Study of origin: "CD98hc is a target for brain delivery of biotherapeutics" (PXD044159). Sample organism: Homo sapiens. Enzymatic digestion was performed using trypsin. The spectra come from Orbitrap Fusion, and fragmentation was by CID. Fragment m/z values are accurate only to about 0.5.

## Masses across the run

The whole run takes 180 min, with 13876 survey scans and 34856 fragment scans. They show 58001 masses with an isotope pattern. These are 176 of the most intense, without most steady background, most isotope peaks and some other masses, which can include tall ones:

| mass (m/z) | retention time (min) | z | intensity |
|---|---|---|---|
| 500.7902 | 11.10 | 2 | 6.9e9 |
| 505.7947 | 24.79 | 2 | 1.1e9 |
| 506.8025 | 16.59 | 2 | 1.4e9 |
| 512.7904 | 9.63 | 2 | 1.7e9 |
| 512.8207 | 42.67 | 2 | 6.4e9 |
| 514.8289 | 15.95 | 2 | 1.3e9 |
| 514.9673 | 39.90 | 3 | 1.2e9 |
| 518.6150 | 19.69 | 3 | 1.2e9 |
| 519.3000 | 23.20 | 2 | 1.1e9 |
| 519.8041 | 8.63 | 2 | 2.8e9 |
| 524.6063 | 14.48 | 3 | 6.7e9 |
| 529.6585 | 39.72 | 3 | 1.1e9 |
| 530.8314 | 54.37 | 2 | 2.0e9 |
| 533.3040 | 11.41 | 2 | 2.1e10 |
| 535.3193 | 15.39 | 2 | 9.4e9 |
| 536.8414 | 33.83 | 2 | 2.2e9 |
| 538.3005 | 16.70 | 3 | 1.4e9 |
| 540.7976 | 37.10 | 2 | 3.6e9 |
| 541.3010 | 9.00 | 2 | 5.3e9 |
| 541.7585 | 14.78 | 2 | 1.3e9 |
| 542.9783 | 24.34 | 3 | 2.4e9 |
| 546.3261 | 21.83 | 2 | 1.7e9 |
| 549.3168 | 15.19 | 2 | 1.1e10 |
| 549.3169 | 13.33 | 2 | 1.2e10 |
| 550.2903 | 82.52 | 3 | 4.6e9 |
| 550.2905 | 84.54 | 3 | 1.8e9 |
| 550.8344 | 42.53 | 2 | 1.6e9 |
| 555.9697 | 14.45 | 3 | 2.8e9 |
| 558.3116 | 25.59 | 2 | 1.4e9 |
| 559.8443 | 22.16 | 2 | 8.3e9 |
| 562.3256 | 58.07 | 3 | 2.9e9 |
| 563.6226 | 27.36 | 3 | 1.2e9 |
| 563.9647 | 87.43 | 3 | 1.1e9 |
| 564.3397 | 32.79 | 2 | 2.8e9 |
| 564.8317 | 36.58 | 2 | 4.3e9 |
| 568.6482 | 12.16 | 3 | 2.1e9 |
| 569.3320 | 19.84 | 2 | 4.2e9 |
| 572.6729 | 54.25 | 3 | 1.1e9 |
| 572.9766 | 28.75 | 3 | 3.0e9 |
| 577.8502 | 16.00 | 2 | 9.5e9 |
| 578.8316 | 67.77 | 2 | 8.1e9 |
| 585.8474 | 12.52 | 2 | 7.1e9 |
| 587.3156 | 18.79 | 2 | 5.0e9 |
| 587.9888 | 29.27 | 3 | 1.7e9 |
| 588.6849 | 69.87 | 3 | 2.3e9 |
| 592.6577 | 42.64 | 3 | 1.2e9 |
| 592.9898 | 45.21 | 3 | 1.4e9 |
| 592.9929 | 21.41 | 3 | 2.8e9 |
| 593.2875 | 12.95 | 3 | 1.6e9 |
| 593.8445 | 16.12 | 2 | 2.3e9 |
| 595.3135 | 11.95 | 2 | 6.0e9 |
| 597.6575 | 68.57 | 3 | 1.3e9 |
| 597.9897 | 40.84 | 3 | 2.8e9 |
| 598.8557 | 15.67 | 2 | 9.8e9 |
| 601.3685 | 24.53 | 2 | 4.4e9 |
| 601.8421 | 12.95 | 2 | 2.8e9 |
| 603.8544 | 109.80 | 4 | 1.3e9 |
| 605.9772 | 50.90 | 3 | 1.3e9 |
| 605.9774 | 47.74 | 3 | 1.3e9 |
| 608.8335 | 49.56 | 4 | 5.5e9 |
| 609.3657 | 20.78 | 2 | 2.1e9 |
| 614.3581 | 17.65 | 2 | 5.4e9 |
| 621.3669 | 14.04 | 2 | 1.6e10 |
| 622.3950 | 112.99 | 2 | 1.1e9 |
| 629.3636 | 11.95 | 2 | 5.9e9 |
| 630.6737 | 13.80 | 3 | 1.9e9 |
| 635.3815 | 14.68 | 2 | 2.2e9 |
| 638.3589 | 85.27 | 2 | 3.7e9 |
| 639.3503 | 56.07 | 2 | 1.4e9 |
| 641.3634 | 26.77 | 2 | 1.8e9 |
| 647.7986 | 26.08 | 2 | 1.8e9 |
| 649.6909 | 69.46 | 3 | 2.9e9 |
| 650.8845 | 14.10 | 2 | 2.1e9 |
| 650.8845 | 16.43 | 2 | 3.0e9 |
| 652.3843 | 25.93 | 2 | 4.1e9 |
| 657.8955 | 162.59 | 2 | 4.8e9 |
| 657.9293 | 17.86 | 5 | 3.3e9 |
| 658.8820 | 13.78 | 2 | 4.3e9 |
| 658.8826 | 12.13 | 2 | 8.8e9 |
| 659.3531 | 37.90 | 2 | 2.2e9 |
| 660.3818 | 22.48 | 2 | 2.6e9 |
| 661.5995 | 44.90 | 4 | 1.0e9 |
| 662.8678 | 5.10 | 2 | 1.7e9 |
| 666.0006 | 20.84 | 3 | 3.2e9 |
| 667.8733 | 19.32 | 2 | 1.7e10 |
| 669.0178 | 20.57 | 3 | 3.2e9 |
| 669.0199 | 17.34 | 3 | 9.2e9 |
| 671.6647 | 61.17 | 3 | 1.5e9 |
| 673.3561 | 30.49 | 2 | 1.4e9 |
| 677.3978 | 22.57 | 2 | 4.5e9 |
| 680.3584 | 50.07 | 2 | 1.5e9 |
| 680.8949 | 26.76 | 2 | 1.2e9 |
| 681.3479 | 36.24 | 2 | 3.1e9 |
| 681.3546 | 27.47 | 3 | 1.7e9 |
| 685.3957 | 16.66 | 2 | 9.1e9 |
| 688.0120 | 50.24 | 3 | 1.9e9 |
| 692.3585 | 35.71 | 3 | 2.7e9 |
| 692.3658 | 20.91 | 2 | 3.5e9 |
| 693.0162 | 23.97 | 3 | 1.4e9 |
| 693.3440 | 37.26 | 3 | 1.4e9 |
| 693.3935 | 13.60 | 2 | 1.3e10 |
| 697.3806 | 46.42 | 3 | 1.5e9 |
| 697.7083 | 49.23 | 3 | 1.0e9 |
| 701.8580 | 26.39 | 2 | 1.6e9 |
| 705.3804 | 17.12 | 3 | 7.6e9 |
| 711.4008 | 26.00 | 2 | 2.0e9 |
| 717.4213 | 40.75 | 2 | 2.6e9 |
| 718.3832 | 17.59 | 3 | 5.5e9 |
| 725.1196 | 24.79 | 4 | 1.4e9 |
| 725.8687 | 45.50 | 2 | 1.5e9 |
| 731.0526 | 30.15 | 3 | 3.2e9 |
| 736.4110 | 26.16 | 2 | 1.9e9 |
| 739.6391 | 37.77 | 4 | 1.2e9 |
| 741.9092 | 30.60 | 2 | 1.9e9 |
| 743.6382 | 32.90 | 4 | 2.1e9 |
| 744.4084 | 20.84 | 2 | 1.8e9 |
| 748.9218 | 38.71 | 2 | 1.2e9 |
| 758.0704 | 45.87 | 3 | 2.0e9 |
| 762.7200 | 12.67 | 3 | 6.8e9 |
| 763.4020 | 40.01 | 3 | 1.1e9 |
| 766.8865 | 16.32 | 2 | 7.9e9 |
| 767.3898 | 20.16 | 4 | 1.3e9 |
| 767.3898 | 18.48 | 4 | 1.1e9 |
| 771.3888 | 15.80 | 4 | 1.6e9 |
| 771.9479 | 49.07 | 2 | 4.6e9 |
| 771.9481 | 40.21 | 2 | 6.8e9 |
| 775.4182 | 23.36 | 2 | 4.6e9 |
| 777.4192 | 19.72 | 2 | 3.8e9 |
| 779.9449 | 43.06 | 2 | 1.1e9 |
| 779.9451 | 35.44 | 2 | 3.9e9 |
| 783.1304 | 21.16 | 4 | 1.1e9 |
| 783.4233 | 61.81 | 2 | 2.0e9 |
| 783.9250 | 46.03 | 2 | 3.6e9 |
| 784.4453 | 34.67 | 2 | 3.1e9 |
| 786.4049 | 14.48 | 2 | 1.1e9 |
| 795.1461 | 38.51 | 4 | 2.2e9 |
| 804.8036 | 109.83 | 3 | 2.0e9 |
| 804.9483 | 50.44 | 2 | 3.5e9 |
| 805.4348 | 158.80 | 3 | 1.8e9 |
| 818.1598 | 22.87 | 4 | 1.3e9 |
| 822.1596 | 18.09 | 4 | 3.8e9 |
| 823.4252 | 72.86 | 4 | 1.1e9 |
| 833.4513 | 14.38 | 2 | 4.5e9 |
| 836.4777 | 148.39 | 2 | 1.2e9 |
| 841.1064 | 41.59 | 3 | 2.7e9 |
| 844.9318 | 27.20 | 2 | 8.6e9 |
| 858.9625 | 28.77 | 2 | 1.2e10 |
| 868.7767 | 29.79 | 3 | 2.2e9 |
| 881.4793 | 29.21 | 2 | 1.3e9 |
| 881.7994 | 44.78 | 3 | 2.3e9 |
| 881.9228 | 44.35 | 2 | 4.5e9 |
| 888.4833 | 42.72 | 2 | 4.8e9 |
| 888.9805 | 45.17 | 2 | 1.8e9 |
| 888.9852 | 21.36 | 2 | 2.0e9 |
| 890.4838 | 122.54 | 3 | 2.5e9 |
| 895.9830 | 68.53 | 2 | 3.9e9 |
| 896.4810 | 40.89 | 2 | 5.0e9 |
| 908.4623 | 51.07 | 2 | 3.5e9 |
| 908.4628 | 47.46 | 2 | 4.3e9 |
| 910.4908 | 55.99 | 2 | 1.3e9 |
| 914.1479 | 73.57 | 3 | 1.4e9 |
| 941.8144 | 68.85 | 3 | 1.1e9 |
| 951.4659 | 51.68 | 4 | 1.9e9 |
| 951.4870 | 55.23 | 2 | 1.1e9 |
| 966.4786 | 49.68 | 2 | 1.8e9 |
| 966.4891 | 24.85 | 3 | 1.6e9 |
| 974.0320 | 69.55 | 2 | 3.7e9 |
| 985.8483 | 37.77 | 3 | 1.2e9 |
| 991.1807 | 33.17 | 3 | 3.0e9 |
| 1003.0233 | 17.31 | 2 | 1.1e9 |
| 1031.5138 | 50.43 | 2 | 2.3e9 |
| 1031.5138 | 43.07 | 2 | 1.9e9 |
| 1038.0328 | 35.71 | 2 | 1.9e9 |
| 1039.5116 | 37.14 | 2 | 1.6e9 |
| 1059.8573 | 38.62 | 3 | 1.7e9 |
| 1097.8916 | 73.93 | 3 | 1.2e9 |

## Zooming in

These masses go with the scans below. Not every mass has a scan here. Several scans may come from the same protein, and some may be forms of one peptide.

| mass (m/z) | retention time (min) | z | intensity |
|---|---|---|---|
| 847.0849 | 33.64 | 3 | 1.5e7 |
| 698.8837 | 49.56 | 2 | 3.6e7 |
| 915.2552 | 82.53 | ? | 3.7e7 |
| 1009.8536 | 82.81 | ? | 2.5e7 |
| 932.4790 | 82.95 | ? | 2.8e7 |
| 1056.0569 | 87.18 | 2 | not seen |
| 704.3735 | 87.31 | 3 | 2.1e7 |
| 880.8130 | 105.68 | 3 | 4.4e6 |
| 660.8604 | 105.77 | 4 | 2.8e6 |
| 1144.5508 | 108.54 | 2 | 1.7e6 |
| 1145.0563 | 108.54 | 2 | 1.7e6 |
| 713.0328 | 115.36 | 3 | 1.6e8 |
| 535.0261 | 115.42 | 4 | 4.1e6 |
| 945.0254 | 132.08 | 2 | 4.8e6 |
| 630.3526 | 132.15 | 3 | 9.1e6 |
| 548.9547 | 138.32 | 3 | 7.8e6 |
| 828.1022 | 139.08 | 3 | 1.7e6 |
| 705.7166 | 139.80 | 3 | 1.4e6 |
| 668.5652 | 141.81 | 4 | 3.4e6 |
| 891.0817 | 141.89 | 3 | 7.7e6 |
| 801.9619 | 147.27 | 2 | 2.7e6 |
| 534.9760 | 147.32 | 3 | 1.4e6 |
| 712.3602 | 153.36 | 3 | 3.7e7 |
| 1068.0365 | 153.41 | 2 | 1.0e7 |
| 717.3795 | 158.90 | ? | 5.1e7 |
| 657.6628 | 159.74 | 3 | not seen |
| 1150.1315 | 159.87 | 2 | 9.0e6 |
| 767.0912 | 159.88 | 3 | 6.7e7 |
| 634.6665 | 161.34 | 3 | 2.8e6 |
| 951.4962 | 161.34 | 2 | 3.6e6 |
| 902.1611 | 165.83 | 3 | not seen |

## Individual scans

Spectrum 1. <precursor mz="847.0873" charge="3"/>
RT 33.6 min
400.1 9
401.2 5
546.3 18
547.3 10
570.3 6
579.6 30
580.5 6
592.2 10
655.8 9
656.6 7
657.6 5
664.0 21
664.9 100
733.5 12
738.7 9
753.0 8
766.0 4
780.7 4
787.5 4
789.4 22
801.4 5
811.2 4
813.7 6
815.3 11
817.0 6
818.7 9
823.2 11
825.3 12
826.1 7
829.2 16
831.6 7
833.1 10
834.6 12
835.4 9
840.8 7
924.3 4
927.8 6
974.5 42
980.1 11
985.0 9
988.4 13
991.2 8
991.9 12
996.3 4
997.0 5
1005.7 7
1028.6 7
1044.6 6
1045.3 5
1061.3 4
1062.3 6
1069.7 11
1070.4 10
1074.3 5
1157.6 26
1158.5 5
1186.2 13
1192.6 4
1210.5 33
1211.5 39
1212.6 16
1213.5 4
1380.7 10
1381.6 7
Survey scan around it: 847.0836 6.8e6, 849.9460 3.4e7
Hits: no reliable match

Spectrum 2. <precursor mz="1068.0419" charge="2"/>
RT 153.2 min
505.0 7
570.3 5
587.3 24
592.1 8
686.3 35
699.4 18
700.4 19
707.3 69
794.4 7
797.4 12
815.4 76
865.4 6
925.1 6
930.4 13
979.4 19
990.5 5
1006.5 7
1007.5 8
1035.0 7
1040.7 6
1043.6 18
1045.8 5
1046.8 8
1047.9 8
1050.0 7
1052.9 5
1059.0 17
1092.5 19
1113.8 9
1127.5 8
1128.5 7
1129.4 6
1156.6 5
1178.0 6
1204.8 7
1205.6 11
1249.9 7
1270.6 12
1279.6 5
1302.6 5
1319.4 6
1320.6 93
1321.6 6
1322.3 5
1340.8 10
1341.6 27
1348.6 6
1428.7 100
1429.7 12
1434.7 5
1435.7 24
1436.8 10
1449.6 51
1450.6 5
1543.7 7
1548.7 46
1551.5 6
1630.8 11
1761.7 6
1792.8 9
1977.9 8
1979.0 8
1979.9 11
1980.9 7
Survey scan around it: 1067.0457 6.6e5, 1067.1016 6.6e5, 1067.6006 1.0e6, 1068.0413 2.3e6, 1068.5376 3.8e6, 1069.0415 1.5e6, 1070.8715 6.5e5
Hits:
1) [TMT6plex]-GSMSDSANILDEVPFPAR (good)
Protein: Membrane protein MLC1 (MLC1, Q15049)
Peak annotations: y5-NH3 570.3, y5 587.3, b4 592.1, y6 686.3, b5 707.3, b6 794.4, y7-H2O 797.4, y7 815.4, b7 865.4, y17(2+) 925.1, y8 930.4, b8 979.4, y9 1043.6, parent-H2O(2+) 1059.0, b9 1092.5, y10 1156.6, b10 1205.6, y11 1270.6, b11-H2O 1302.6, b11 1320.6, b11+i 1321.6, y12 1341.6, y13 1428.7, y13+i 1429.7, b12 1449.6, b12+i 1450.6, y14 1543.7, b13 1548.7, y15 1630.8, y16 1761.7, b15 1792.8

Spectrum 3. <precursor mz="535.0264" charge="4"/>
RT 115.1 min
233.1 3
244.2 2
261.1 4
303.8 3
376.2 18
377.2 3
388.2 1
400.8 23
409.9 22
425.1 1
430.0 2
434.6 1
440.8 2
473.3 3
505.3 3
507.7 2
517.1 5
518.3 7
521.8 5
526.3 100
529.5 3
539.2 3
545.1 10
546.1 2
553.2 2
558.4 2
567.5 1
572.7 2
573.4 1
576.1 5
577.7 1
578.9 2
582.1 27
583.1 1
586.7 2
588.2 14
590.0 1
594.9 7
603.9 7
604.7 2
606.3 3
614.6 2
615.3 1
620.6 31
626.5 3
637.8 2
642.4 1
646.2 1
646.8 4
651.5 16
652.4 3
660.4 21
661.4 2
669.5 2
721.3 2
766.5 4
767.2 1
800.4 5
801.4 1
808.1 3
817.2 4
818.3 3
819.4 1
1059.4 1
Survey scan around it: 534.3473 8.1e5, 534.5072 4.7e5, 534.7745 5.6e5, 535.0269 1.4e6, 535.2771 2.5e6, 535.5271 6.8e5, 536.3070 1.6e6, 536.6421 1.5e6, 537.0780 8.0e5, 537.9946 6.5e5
Hits:
1) LFTFHADIC[Carbamidomethyl]TLPDTEK[TMT6plex] (firm)
Protein: Albumin (ALB, P02769, Bos taurus), a common contaminant
Peak annotations: a2 233.1, b2 261.1, y3(2+) 303.8, y1 376.2, y1+i 377.2, y5-H2O(2+) 400.8, y5(2+) 409.9, b8(2+) 473.3, y2 505.3, b10(2+) 603.9, y3 606.3, y14-H2O(3+) 620.6, b11-H2O(2+) 651.5, b11(2+) 660.4, b13(2+) 766.5, y5-H2O 800.4, y5-H2O+i 801.4

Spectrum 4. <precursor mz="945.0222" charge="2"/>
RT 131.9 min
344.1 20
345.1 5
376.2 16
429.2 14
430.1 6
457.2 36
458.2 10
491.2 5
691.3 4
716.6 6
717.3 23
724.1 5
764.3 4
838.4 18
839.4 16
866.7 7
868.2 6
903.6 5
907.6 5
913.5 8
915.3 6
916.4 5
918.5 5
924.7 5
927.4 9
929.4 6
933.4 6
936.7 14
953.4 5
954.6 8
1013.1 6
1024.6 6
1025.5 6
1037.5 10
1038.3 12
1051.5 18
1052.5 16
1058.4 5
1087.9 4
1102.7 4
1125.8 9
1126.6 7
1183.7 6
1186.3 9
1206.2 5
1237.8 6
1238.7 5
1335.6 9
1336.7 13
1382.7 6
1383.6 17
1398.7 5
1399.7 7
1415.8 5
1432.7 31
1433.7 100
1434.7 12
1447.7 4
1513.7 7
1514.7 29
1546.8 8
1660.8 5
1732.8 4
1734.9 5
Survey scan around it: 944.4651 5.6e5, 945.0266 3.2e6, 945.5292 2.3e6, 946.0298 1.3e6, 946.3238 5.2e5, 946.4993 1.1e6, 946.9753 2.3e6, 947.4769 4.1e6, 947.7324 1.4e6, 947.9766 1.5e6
Hits:
1) [TMT6plex]-NLPPLTADFAEDK[TMT6plex] (firm)
Protein: Albumin (ALB, P02769, Bos taurus), a common contaminant
Peak annotations: b1 344.1, y1 376.2, a2 429.2, b2 457.2, b2+i 458.2, y2 491.2, y4 691.3, y11(2+) 717.3, y5 838.4, b7-H2O 918.5, y6 953.4, y7 1024.6, b8 1051.5, y10 1335.6, b11 1398.7, y11-NH3 1415.8, y11 1432.7, b12 1513.7

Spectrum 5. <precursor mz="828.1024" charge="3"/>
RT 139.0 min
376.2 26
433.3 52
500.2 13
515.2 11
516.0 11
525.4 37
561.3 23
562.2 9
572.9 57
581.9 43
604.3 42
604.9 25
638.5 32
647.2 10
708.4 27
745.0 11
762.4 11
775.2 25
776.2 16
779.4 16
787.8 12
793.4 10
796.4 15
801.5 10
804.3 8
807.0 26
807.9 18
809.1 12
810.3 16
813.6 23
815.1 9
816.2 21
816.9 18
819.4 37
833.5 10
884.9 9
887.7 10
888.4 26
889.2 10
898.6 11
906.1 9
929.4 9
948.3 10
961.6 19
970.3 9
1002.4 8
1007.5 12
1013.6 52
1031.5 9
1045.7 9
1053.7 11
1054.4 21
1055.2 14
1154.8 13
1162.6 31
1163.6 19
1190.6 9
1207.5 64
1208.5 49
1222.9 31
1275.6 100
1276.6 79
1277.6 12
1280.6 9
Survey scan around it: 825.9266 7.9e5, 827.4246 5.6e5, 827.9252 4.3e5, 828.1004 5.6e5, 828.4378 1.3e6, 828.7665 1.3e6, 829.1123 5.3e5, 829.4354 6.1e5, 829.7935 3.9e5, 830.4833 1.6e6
Hits:
1) [TMT6plex]-QQEFADTLLPDSEAFQGK[TMT6plex] (firm)
Protein: DnaJ homolog subfamily C member 16 (DNAJC16, Q9Y2G8)
Peak annotations: y1 376.2, y2 433.3, b7(2+) 525.4, y3 561.3, y3+i 562.2, b8(2+) 581.9, y9(2+) 604.3, b9(2+) 638.5, y4 708.4, b4 762.4, y5 779.4, b12(2+) 787.8, b5 833.5, b14(2+) 888.4, b15(2+) 961.6, b7-H2O 1031.5, b8 1162.6, b8+i 1163.6, y9 1207.5, y9+i 1208.5, b9 1275.6, b9+i 1276.6

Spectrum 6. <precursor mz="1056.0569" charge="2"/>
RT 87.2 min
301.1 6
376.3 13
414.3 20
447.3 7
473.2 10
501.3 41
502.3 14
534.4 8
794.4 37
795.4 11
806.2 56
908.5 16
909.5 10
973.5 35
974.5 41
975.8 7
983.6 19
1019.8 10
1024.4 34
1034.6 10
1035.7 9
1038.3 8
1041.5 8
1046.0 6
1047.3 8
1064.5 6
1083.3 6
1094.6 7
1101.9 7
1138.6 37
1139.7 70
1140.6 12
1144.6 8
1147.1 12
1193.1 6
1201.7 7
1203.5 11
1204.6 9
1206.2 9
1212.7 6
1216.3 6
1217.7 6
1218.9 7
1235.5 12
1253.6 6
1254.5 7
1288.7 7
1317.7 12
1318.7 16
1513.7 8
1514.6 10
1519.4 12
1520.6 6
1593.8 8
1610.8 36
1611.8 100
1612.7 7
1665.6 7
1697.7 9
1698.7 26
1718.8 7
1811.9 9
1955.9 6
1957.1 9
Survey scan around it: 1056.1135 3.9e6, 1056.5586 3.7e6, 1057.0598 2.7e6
Hits:
1) [TMT6plex]-ALSPPYDTENPYSAK[TMT6plex] (firm)
Protein: Netrin-4 (NTN4, Q9HB63)
Peak annotations: b1 301.1, y1 376.3, b2 414.3, y2 447.3, a3 473.2, b3 501.3, b3+i 502.3, y3 534.4, y5 794.4, y5+i 795.4, y12(2+) 806.2, y6 908.5, y6+i 909.5, b7 973.5, parent-H2O(2+) 1047.3, y8 1138.6, b9 1203.5, b9+i 1204.6, y9-H2O 1235.5, y9 1253.6, b10 1317.7, y11 1513.7, y12-NH3 1593.8, y12 1610.8, y13 1697.7, b14-NH3 1718.8

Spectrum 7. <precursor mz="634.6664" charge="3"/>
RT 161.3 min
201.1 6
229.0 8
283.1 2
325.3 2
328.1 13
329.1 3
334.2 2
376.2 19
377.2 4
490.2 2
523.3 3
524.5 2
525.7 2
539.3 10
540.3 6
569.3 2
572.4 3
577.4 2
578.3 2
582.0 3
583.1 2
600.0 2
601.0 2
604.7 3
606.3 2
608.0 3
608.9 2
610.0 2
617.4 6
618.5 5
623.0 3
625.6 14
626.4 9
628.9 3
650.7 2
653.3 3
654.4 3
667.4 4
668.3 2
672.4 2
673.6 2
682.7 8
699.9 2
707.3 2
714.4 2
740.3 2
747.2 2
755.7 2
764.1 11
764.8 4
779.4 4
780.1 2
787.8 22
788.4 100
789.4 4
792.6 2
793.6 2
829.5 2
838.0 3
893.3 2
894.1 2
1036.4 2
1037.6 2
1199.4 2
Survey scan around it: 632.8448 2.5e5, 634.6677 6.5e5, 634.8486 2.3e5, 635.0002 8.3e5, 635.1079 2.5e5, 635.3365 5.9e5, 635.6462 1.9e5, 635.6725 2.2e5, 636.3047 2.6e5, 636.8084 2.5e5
Hits:
1) DLVPDLSNFYAQYK[TMT6plex] (firm)
Protein: Succinate dehydrogenase [ubiquinone] iron-sulfur subunit, mitochondrial (SDHB, P21912)
Peak annotations: a2 201.1, b2 229.0, b3 328.1, y1 376.2, y1+i 377.2, y2 539.3, b5 540.3, y7(2+) 582.0, y8(2+) 625.6, b6 653.3, y3 667.4, b13(2+) 764.1, y11(2+) 788.4

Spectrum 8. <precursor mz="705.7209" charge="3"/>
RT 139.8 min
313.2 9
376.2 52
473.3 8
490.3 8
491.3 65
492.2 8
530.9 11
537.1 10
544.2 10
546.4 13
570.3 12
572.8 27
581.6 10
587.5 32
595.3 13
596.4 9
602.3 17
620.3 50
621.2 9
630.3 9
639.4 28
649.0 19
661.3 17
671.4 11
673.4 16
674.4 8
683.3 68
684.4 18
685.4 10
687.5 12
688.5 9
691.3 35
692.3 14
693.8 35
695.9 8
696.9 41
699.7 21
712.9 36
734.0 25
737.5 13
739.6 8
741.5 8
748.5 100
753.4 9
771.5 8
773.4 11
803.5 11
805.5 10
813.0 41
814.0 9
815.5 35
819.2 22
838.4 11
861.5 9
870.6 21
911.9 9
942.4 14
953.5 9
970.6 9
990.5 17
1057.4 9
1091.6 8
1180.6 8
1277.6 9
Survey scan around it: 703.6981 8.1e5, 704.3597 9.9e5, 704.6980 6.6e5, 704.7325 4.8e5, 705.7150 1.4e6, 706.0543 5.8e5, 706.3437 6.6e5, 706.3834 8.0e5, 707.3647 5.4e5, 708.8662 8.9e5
Compared with scan 4, this peptide measures about 226.11 Da heavier. The peaks in common include that scan's y1, y2, y4, y5 and y6. Moved by the same mass: scan 4's b1 to 570.3 (b3 here), b2 to 683.3 (b4 here), b8 to 1277.6 (b10 here).
Hits:
1) [TMT6plex]-PENLPPLTADFAEDK[TMT6plex] (firm)
Protein: Albumin (ALB, P02769, Bos taurus), a common contaminant
Peak annotations: y1 376.2, y2 491.3, y2+i 492.2, b8(2+) 546.4, b3 570.3, b9-H2O(2+) 572.8, y3-H2O 602.3, y3 620.3, y3+i 621.2, b10-H2O(2+) 630.3, b10(2+) 639.4, b4 683.3, b4+i 684.4, y4 691.3, y4+i 692.3, parent-H2O(3+) 699.7, b11(2+) 712.9, b12(2+) 748.5, y12(2+) 773.4, b13(2+) 813.0, y5 838.4, b14-H2O(2+) 861.5, b14(2+) 870.6, y6 953.5, b7 990.5, b8 1091.6, b10 1277.6

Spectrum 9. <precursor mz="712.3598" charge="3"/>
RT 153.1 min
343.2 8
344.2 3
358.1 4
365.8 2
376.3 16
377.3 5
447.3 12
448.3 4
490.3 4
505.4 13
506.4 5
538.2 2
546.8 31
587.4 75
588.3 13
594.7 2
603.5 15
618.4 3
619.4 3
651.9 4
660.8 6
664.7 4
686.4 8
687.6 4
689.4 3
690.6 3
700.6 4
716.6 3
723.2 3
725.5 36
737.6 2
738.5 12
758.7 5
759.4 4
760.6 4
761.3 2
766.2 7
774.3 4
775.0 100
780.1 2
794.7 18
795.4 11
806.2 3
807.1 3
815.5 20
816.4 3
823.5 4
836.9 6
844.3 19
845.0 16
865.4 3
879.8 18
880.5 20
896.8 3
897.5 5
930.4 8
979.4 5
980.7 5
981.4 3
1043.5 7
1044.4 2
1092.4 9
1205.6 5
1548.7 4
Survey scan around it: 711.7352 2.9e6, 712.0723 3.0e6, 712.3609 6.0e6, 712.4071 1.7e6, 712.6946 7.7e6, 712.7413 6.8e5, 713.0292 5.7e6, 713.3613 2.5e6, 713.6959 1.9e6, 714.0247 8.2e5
Same neutral mass as scan 2, in a different charge state and at about the same time. Recurring here: scan 2's b9, b10, b13, y5, y6, y7, y8 and y9.
Hits:
1) [TMT6plex]-GSMSDSANILDEVPFPAR (firm)
Protein: Membrane protein MLC1 (MLC1, Q15049)
Peak annotations: y3 343.2, y4 490.3, b3 505.4, b3+i 506.4, b9(2+) 546.8, y5 587.4, y5+i 588.3, b10(2+) 603.5, b11-H2O(2+) 651.9, b11(2+) 660.8, y6 686.4, b5-H2O 689.4, b12(2+) 725.5, b13(2+) 775.0, y15-H2O(2+) 807.1, y7 815.5, y7+i 816.4, b14(2+) 823.5, b7 865.4, y8 930.4, b8 979.4, y9 1043.5, y9+i 1044.4, b9 1092.4, b10 1205.6, b13 1548.7

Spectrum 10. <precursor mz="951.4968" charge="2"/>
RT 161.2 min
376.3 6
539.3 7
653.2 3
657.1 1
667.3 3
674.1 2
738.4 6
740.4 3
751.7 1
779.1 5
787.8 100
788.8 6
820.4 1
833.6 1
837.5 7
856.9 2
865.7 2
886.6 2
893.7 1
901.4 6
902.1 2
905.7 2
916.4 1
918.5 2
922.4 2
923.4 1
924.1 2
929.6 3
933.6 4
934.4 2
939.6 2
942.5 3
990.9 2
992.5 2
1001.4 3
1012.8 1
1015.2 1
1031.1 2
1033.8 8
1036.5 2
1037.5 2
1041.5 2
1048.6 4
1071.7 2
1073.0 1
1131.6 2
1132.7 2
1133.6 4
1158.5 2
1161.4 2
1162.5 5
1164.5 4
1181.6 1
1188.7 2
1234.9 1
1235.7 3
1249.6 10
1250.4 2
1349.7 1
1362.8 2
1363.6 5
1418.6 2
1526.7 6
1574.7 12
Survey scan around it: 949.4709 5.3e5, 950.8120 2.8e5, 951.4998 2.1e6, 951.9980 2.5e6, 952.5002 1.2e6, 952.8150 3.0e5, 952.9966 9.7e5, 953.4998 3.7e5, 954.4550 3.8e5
Same neutral mass as scan 7, at another charge and at about the same time. The peaks in common include that scan's b6, y1, y2 and y3.
Hits:
1) DLVPDLSNFYAQYK[TMT6plex] (firm)
Protein: Succinate dehydrogenase [ubiquinone] iron-sulfur subunit, mitochondrial (SDHB, P21912)
Peak annotations: y1 376.3, y2 539.3, b6 653.2, y3 667.3, y4 738.4, b7 740.4, y11(2+) 787.8, y5 901.4, parent-H2O(2+) 942.5, b9 1001.4, y6 1048.6, y7 1162.5, b10 1164.5, y8 1249.6, y8+i 1250.4, b12 1363.6, b13 1526.7, y11 1574.7

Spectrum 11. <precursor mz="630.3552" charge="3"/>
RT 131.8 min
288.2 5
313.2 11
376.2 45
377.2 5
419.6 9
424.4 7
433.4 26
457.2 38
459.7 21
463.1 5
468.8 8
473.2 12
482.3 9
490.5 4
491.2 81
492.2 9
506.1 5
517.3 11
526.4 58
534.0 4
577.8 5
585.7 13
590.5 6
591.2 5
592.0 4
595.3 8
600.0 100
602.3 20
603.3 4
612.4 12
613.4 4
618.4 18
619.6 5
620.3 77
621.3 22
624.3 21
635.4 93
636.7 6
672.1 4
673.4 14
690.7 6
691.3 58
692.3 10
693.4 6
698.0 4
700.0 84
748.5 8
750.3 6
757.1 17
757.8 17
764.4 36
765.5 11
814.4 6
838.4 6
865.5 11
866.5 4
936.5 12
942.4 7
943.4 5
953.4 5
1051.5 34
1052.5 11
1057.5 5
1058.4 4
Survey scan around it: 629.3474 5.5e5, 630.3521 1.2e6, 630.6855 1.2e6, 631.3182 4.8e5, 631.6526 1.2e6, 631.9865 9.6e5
Same neutral mass as scan 4, in a different charge state and at about the same time. Shared peaks include that scan's b2, b8, y1, y2, y4, y5 and y6.
Hits:
1) [TMT6plex]-NLPPLTADFAEDK[TMT6plex] (firm)
Protein: Albumin (ALB, P02769, Bos taurus), a common contaminant
Peak annotations: y1 376.2, y1+i 377.2, y5(2+) 419.6, b6(2+) 433.4, b2 457.2, b7-H2O(2+) 459.7, y2-H2O 473.2, y2 491.2, y2+i 492.2, b8-H2O(2+) 517.3, b8(2+) or a3 526.4, b9(2+) 600.0, y3-H2O 602.3, y3 620.3, y3+i 621.3, parent-H2O(3+) 624.3, b10(2+) 635.4, y4-H2O 673.4, y4 691.3, y4+i 692.3, b11(2+) 700.0, b12(2+) 757.1, b5 764.4, b5+i 765.5, y5 838.4, b6 865.5, b6+i 866.5, b7 936.5, y6 953.4, b8 1051.5, b8+i 1052.5

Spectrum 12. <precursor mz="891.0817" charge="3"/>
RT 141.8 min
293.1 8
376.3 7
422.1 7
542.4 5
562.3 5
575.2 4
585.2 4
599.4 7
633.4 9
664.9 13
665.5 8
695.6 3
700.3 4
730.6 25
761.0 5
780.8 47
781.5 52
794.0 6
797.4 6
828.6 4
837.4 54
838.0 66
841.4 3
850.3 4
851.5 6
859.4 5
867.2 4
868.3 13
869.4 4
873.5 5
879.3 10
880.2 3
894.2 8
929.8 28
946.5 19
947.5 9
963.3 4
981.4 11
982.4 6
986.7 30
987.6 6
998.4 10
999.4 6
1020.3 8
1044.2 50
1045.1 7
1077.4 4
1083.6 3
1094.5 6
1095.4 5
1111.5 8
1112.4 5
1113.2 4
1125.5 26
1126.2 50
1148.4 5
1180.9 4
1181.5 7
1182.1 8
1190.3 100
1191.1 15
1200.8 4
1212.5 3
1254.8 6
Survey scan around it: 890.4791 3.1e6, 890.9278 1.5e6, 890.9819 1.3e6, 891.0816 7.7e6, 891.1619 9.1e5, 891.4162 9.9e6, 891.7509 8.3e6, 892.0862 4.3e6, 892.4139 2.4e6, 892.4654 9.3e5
Hits:
1) YEEYDNAIITMMNHPTDAWK[TMT6plex] (firm)
Protein: Clathrin heavy chain 1 (CLTC, Q00610)
Peak annotations: b2 293.1, y1 376.3, b3 422.1, y7(2+) 542.4, y2 562.3, b4 585.2, y8(2+) 599.4, y3 633.4, y9(2+) 664.9, b5 700.3, y10(2+) 730.6, y11(2+) 780.8, b6-NH3 797.4, y12(2+) 837.4, b7-H2O 867.2, b7-NH3 868.3, b7-NH3+i 869.4, y13(2+) 894.2, y14(2+) 929.8, y6 946.5, y6+i 947.5, b8-NH3 981.4, b8-NH3+i 982.4, y15(2+) 986.7, b8 998.4, b8+i 999.4, b17(2+) 1020.3, y16(2+) 1044.2, y7 1083.6, b9-NH3 1094.5, b9-NH3+i 1095.4, b9 1111.5, b9+i 1112.4, y17(2+) 1125.5, b19(2+) 1148.4, y18(2+) 1190.3, b10 1212.5, y19(2+) 1254.8

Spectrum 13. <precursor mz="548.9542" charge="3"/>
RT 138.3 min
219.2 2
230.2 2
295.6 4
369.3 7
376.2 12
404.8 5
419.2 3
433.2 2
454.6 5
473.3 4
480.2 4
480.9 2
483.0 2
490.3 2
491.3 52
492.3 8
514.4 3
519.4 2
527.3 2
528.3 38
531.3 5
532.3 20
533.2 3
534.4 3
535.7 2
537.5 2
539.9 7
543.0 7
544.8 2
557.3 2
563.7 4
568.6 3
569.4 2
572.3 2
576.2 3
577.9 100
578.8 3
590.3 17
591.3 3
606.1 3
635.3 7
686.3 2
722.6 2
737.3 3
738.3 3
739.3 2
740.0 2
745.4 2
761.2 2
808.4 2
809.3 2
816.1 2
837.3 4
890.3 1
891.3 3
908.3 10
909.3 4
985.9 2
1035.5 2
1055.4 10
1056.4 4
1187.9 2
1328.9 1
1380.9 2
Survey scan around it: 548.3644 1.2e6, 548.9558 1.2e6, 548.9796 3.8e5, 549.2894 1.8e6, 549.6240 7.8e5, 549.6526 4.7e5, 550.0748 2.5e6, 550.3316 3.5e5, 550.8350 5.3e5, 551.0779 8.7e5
Hits:
1) TVM[Oxidation]ENFVAFVDK[TMT6plex] (firm)
Protein: Albumin (ALB, P02769, Bos taurus), a common contaminant
Peak annotations: y3(2+) 295.6, y4(2+) 369.3, y1 376.2, y5(2+) 404.8, b7(2+) 419.2, y2-H2O 473.3, y2 491.3, y2+i 492.3, b9(2+) or y7(2+) 528.3, parent-H2O(3+) 543.0, b10(2+) 577.9, y3 590.3, b11(2+) 635.3, y4 737.3, b6 738.3, b6+i 739.3, b7 837.3, b8-NH3 891.3, b8 908.3, b8+i 909.3, b9 1055.4, b9+i 1056.4

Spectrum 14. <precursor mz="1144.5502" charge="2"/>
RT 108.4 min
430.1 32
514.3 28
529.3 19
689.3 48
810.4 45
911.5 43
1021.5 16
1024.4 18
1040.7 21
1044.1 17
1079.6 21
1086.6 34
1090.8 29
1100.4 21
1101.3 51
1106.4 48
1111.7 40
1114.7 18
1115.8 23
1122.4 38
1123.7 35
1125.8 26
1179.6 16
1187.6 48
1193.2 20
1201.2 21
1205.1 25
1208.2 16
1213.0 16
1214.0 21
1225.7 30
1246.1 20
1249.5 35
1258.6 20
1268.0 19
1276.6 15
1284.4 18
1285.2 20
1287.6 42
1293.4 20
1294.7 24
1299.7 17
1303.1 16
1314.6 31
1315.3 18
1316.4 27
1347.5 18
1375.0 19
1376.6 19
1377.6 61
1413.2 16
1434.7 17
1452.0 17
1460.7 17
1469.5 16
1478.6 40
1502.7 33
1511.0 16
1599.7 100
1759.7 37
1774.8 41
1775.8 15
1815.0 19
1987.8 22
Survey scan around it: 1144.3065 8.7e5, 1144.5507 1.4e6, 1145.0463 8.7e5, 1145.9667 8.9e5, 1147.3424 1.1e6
Hits:
1) [TMT6plex]-AEVC[Carbamidomethyl]PWEFETPAQPNAGR (firm)
Protein: Metabotropic glycine receptor (GPR158, Q5T848)
Peak annotations: b2 430.1, y5 514.3, b3 529.3, b4 689.3, y8 810.4, y9 911.5, b7 1101.3, y11 1187.6, b9 1377.6, b10-H2O 1460.7, b10 1478.6, y13 1502.7, y14 1599.7, y15 1759.7, b13 1774.8, b13+i 1775.8, y17 1987.8

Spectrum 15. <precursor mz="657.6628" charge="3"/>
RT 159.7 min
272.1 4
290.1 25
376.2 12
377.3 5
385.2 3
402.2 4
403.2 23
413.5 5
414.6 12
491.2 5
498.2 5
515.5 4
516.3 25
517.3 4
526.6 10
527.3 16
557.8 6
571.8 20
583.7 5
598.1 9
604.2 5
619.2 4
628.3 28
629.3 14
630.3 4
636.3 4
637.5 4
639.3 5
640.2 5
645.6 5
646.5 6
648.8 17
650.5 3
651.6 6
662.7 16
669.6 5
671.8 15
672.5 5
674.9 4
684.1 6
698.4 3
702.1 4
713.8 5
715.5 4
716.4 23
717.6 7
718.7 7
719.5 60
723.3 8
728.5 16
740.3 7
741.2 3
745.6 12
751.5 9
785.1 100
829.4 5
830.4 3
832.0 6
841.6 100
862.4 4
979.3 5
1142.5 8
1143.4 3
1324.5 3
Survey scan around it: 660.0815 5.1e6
Hits:
1) [TMT6plex]-M[Oxidation]PC[Carbamidomethyl]TEDYLSLILN[Deamidated]R (fair)
2) [TMT6plex]-M[Oxidation]PC[Carbamidomethyl]TEDYLSLILNR[Deamidated] (speculative)
3) [TMT6plex]-MP[Oxidation]C[Carbamidomethyl]TEDYLSLILN[Deamidated]R (speculative)
Protein: Albumin (ALB, P02769, Bos taurus), a common contaminant
Peak annotations for the leading candidate: y2-H2O 272.1, y2 290.1, y3-H2O 385.2, y3 403.2, y4-H2O 498.2, y4 516.3, y4+i 517.3, b7(2+) 571.8, b8(2+) 628.3, b9-H2O(2+) 662.7, b9(2+) 671.8, y6-H2O 698.4, y6 716.4, y6+i 717.6, b10-H2O(2+) 719.5, b10(2+) 728.5, b11(2+) 785.1, b12(2+) 841.6, b6 979.3, b7 1142.5, b7+i 1143.4, b9-H2O 1324.5

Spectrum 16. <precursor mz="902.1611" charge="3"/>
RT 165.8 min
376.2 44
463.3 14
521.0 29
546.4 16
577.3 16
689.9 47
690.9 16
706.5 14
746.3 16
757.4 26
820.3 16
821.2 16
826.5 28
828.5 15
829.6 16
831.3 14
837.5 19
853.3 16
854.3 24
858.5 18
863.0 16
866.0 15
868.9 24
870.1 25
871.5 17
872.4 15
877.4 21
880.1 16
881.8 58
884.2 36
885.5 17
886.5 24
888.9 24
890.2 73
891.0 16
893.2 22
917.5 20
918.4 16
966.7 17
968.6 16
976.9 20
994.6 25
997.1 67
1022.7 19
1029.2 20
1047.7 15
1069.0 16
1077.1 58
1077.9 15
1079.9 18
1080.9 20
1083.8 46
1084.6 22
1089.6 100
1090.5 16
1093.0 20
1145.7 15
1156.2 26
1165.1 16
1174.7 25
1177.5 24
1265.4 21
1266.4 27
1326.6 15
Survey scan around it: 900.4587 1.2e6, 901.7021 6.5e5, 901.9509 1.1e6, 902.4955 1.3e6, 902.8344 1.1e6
Hits:
1) INEGIGQGDLSELPELHALTAGLK[TMT6plex] (firm)
Protein: Peroxisomal acyl-coenzyme A oxidase 1 (ACOX1, Q15067)
Peak annotations: y1 376.2, y3 546.4, y11(2+) 689.9, y12(2+) 746.3, y22(3+) 826.5, y6 831.3, y14(2+) 854.3, b9 884.2, y16(2+) 968.6, y17(2+) 997.1, b21(2+) 1079.9, y19(2+) 1089.6, b23-H2O(2+) 1156.2, b23(2+) 1165.1, y21(2+) 1174.7, b13 1326.6

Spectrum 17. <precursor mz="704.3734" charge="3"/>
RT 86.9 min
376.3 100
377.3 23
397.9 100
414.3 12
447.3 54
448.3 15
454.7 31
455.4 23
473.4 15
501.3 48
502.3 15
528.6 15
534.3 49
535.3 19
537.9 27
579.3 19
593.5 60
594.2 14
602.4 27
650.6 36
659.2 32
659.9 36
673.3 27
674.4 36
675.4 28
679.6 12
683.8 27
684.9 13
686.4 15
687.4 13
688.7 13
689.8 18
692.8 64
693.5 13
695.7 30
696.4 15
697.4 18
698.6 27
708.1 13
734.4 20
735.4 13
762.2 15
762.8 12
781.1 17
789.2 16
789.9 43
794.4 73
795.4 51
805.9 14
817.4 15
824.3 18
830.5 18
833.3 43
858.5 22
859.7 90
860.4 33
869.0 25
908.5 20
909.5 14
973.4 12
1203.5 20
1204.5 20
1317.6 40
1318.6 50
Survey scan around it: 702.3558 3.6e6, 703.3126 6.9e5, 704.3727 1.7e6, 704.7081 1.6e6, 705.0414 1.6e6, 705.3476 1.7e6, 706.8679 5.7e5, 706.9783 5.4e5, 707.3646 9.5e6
The same neutral mass as scan 6, at another charge and at about the same time. Shared peaks include scan 6's b9, b10, y1, y2, y3, y5, y6 and y12(2+).
Hits:
1) [TMT6plex]-ALSPPYDTENPYSAK[TMT6plex] (firm)
Protein: Netrin-4 (NTN4, Q9HB63)
Peak annotations: y1 376.3, y1+i 377.3, y5(2+) 397.9, b2 414.3, y2 447.3, y2+i 448.3, y6(2+) 454.7, a3 473.4, b3 501.3, b3+i 502.3, y3 534.3, y3+i 535.3, b8(2+) 537.9, b9-H2O(2+) 593.5, b9(2+) 602.4, b10(2+) 659.2, y4 697.4, b11(2+) 708.1, b12(2+) 789.9, y5 794.4, y12(2+) 805.9, a6 830.5, b13(2+) 833.3, b6 858.5, b14-H2O(2+) 859.7, y6 908.5, y6+i 909.5, b7 973.4, b9 1203.5, b10 1317.6

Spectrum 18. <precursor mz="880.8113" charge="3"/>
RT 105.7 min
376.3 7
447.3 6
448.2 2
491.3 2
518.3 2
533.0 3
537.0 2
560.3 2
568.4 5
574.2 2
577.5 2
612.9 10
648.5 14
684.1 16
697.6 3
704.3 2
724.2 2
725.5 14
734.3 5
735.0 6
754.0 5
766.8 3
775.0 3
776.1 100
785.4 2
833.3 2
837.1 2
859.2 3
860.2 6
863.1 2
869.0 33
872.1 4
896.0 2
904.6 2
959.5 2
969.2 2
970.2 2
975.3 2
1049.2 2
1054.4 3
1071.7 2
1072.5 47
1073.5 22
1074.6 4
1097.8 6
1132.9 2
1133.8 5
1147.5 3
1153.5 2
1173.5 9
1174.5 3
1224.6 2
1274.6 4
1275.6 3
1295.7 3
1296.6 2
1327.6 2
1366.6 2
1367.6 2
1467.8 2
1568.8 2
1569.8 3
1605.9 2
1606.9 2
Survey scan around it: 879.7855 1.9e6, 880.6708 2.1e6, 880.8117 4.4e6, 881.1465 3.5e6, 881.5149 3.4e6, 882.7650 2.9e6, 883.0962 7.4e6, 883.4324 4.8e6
Hits:
1) [TMT6plex]-QADVPAAVTAAAATTPAAEDAAAK[TMT6plex] (firm)
Protein: Neuromodulin (GAP43, P17677)
Peak annotations: y1 376.3, y2 447.3, y2+i 448.2, y3 518.3, b11(2+) 612.9, b12(2+) 648.5, b13(2+) 684.1, b14-H2O(2+) 725.5, b14(2+) 734.3, b15-H2O(2+) 776.1, b17(2+) 869.0, y21(2+) 1049.2, y9 1072.5, y9+i 1073.5, y10 1173.5, y10+i 1174.5, y11 1274.6, y11+i 1275.6, b12 1295.7, b12+i 1296.6, b13 1366.6, b13+i 1367.6, b14 1467.8, b15 1568.8

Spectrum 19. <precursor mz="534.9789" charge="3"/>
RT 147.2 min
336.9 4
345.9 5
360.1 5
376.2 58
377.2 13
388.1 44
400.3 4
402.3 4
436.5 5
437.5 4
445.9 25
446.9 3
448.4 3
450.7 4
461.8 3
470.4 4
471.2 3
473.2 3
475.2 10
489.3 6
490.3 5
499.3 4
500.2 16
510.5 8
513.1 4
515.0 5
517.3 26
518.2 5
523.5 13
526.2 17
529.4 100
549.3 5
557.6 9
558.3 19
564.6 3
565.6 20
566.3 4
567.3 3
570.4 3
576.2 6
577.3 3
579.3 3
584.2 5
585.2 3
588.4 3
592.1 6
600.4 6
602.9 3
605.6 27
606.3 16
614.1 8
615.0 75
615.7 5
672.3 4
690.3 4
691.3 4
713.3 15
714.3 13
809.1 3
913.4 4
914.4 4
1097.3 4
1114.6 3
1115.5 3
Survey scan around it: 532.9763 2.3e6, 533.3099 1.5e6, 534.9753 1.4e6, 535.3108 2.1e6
Hits:
1) LEDILESINSIK[TMT6plex] (firm)
Protein: Transmembrane emp24 domain-containing protein 5 (TMED5, Q9Y3A6)
Peak annotations: y1 376.2, y1+i 377.2, y6(2+) 445.9, y2 489.3, y7(2+) 510.5, b10(2+) or y8-H2O(2+) 557.6, y3 576.2, b5 584.2, y4 690.3, b6 713.3, b8 913.4

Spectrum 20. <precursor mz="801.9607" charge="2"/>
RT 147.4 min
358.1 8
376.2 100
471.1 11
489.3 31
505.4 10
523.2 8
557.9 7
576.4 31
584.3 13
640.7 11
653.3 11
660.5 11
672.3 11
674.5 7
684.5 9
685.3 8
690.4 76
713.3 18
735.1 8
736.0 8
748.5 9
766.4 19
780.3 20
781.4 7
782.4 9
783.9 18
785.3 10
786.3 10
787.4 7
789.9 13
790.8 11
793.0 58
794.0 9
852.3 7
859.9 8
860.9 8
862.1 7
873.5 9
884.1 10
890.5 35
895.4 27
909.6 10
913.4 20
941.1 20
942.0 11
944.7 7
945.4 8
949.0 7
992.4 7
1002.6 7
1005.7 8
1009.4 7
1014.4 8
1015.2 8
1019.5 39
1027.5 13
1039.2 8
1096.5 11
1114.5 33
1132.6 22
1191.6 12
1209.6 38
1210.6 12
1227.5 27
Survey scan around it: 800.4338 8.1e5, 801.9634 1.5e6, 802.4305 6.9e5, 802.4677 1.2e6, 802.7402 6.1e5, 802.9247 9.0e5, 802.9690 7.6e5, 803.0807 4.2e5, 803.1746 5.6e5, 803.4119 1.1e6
Same neutral mass as scan 19, in a different charge state and at about the same time. Recurring here: that scan's b5, b6, b8, y1, y2, y3 and y4.
Hits:
1) LEDILESINSIK[TMT6plex] (firm)
Protein: Transmembrane emp24 domain-containing protein 5 (TMED5, Q9Y3A6)
Peak annotations: b3 358.1, y1 376.2, b4 471.1, y2 489.3, y3 576.4, b5 584.3, y4 690.4, b6 713.3, parent-H2O(2+) 793.0, y6 890.5, b8-H2O 895.4, b8 913.4, y7-NH3 1002.6, b9-H2O 1009.4, y7 1019.5, b9 1027.5, b10-H2O 1096.5, b10 1114.5, y8 1132.6, b11-H2O 1209.6, b11 1227.5

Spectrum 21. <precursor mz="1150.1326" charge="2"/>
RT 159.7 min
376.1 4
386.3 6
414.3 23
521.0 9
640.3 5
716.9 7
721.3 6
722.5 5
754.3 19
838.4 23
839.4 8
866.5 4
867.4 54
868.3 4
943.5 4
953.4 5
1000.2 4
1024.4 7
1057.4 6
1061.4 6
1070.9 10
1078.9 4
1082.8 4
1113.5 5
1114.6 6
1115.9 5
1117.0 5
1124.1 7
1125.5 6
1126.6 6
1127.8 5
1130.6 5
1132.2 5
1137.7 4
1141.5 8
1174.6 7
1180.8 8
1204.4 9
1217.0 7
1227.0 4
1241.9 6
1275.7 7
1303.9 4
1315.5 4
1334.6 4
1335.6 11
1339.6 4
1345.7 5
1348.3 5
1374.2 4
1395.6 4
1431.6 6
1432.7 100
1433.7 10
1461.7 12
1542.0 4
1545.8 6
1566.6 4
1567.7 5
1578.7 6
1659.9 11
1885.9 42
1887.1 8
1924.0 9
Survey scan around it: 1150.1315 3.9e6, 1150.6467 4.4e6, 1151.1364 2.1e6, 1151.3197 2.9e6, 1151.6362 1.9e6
Against scan 8, this peptide measures about 184.11 Da heavier. Recurring here: that scan's y1, y5 and y6. Moved by the same mass: that scan's b3 to 754.3 (b5 here), b4 to 867.4 (b6 here), b7 to 1174.6 (b9 here), b8 to 1275.7 (b10 here), b10 to 1461.7 (b12 here).
Hits:
1) [TMT6plex]-AIPENLPPLTADFAEDK[TMT6plex] (firm)
Protein: Albumin (ALB, P02769, Bos taurus), a common contaminant
Peak annotations: y1 376.1, a2 386.3, b2 414.3, b4 640.3, y11(2+) 716.9, b5 754.3, y5 838.4, b6 867.4, b6+i 868.3, y15(2+) 943.5, y6 953.4, y16(2+) 1000.2, y7 1024.4, y8 1125.5, b9 1174.6, b10 1275.7, y10 1335.6, y11 1432.7, y11+i 1433.7, b12 1461.7, y12 1545.8, y13 1659.9, y15 1885.9, b16 1924.0

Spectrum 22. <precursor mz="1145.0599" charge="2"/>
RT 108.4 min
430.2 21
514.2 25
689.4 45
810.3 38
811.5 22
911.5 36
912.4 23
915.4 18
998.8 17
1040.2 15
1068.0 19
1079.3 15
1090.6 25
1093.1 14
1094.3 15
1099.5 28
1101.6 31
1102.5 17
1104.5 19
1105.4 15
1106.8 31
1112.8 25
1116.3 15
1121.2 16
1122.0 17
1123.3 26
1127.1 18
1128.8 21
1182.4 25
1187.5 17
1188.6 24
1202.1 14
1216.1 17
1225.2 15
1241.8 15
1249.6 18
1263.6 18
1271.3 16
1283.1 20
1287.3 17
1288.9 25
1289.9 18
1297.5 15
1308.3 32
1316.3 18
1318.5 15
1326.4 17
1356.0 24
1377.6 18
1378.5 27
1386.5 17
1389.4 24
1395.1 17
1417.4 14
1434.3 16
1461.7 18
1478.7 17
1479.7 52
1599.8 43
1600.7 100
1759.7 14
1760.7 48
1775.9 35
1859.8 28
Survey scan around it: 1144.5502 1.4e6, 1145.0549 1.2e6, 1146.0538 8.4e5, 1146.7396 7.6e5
Hits:
1) [TMT6plex]-AEVC[Carbamidomethyl]PWEFETPAQPNAGR as its M+1 isotope (firm)
Protein: Metabotropic glycine receptor (GPR158, Q5T848)
Peak annotations: b2 430.2, y5 514.2, b4 689.4, y8 810.3, y8+i 811.5, y9 911.5, y9+i 912.4, b7 1101.6, b7+i 1102.5, y11 1187.5, b9 1377.6, b10 1478.7, y14 1599.8, y15 1759.7

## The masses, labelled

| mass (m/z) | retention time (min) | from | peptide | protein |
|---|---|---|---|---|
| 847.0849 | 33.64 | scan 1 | unassigned | - |
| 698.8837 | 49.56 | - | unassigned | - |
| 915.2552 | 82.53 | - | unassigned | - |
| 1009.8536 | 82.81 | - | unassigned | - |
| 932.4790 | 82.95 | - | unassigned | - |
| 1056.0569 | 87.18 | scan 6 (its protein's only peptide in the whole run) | [TMT6plex]-ALSPPYDTENPYSAK[TMT6plex] | NTN4 (rests on one peptide) |
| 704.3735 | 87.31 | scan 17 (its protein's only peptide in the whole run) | [TMT6plex]-ALSPPYDTENPYSAK[TMT6plex] | NTN4 (rests on one peptide) |
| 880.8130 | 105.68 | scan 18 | [TMT6plex]-QADVPAAVTAAAATTPAAEDAAAK[TMT6plex] | GAP43 |
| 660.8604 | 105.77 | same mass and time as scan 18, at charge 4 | [TMT6plex]-QADVPAAVTAAAATTPAAEDAAAK[TMT6plex] | GAP43 |
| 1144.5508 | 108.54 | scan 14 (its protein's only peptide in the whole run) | [TMT6plex]-AEVC[Carbamidomethyl]PWEFETPAQPNAGR | GPR158 (rests on one peptide) |
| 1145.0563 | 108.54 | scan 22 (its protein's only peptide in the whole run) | [TMT6plex]-AEVC[Carbamidomethyl]PWEFETPAQPNAGR as its M+1 isotope | GPR158 (rests on one peptide) |
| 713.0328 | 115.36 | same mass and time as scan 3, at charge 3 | LFTFHADIC[Carbamidomethyl]TLPDTEK[TMT6plex] | ALB of Bos taurus, a contaminant |
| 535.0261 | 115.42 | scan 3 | LFTFHADIC[Carbamidomethyl]TLPDTEK[TMT6plex] | ALB of Bos taurus, a contaminant |
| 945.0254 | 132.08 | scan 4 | [TMT6plex]-NLPPLTADFAEDK[TMT6plex] | ALB of Bos taurus, a contaminant |
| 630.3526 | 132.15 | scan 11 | [TMT6plex]-NLPPLTADFAEDK[TMT6plex] | ALB of Bos taurus, a contaminant |
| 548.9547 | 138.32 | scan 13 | TVM[Oxidation]ENFVAFVDK[TMT6plex] | ALB of Bos taurus, a contaminant |
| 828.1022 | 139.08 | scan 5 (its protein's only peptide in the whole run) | [TMT6plex]-QQEFADTLLPDSEAFQGK[TMT6plex] | DNAJC16 (rests on one peptide) |
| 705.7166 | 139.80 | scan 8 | [TMT6plex]-PENLPPLTADFAEDK[TMT6plex] | ALB of Bos taurus, a contaminant |
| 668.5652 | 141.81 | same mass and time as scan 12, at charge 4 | YEEYDNAIITMMNHPTDAWK[TMT6plex] | CLTC |
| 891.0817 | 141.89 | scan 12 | YEEYDNAIITMMNHPTDAWK[TMT6plex] | CLTC |
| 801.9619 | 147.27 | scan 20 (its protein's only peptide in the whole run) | LEDILESINSIK[TMT6plex] | TMED5 (rests on one peptide) |
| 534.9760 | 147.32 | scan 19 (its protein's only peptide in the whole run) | LEDILESINSIK[TMT6plex] | TMED5 (rests on one peptide) |
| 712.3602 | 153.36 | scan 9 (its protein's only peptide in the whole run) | [TMT6plex]-GSMSDSANILDEVPFPAR | MLC1 (rests on one peptide) |
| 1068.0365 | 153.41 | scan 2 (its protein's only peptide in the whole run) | [TMT6plex]-GSMSDSANILDEVPFPAR | MLC1 (rests on one peptide) |
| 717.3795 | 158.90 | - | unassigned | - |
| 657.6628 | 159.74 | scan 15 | [TMT6plex]-M[Oxidation]PC[Carbamidomethyl]TEDYLSLILN[Deamidated]R (site uncertain) | ALB of Bos taurus, a contaminant |
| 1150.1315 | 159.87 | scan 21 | [TMT6plex]-AIPENLPPLTADFAEDK[TMT6plex] | ALB of Bos taurus, a contaminant |
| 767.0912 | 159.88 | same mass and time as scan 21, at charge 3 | [TMT6plex]-AIPENLPPLTADFAEDK[TMT6plex] | ALB of Bos taurus, a contaminant |
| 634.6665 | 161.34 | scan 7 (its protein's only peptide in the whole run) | DLVPDLSNFYAQYK[TMT6plex] | SDHB (rests on one peptide) |
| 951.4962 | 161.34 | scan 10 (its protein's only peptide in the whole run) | DLVPDLSNFYAQYK[TMT6plex] | SDHB (rests on one peptide) |
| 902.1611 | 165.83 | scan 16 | INEGIGQGDLSELPELHALTAGLK[TMT6plex] | ACOX1 |

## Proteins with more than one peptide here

- Scans 3, 4, 8, 11, 13, 15 and 21: 6 peptides of Albumin (ALB, P02769, Bos taurus), a common contaminant. These scans cover residues 320-336, 469-482, 529-544 and 569-580 of its 607 residues.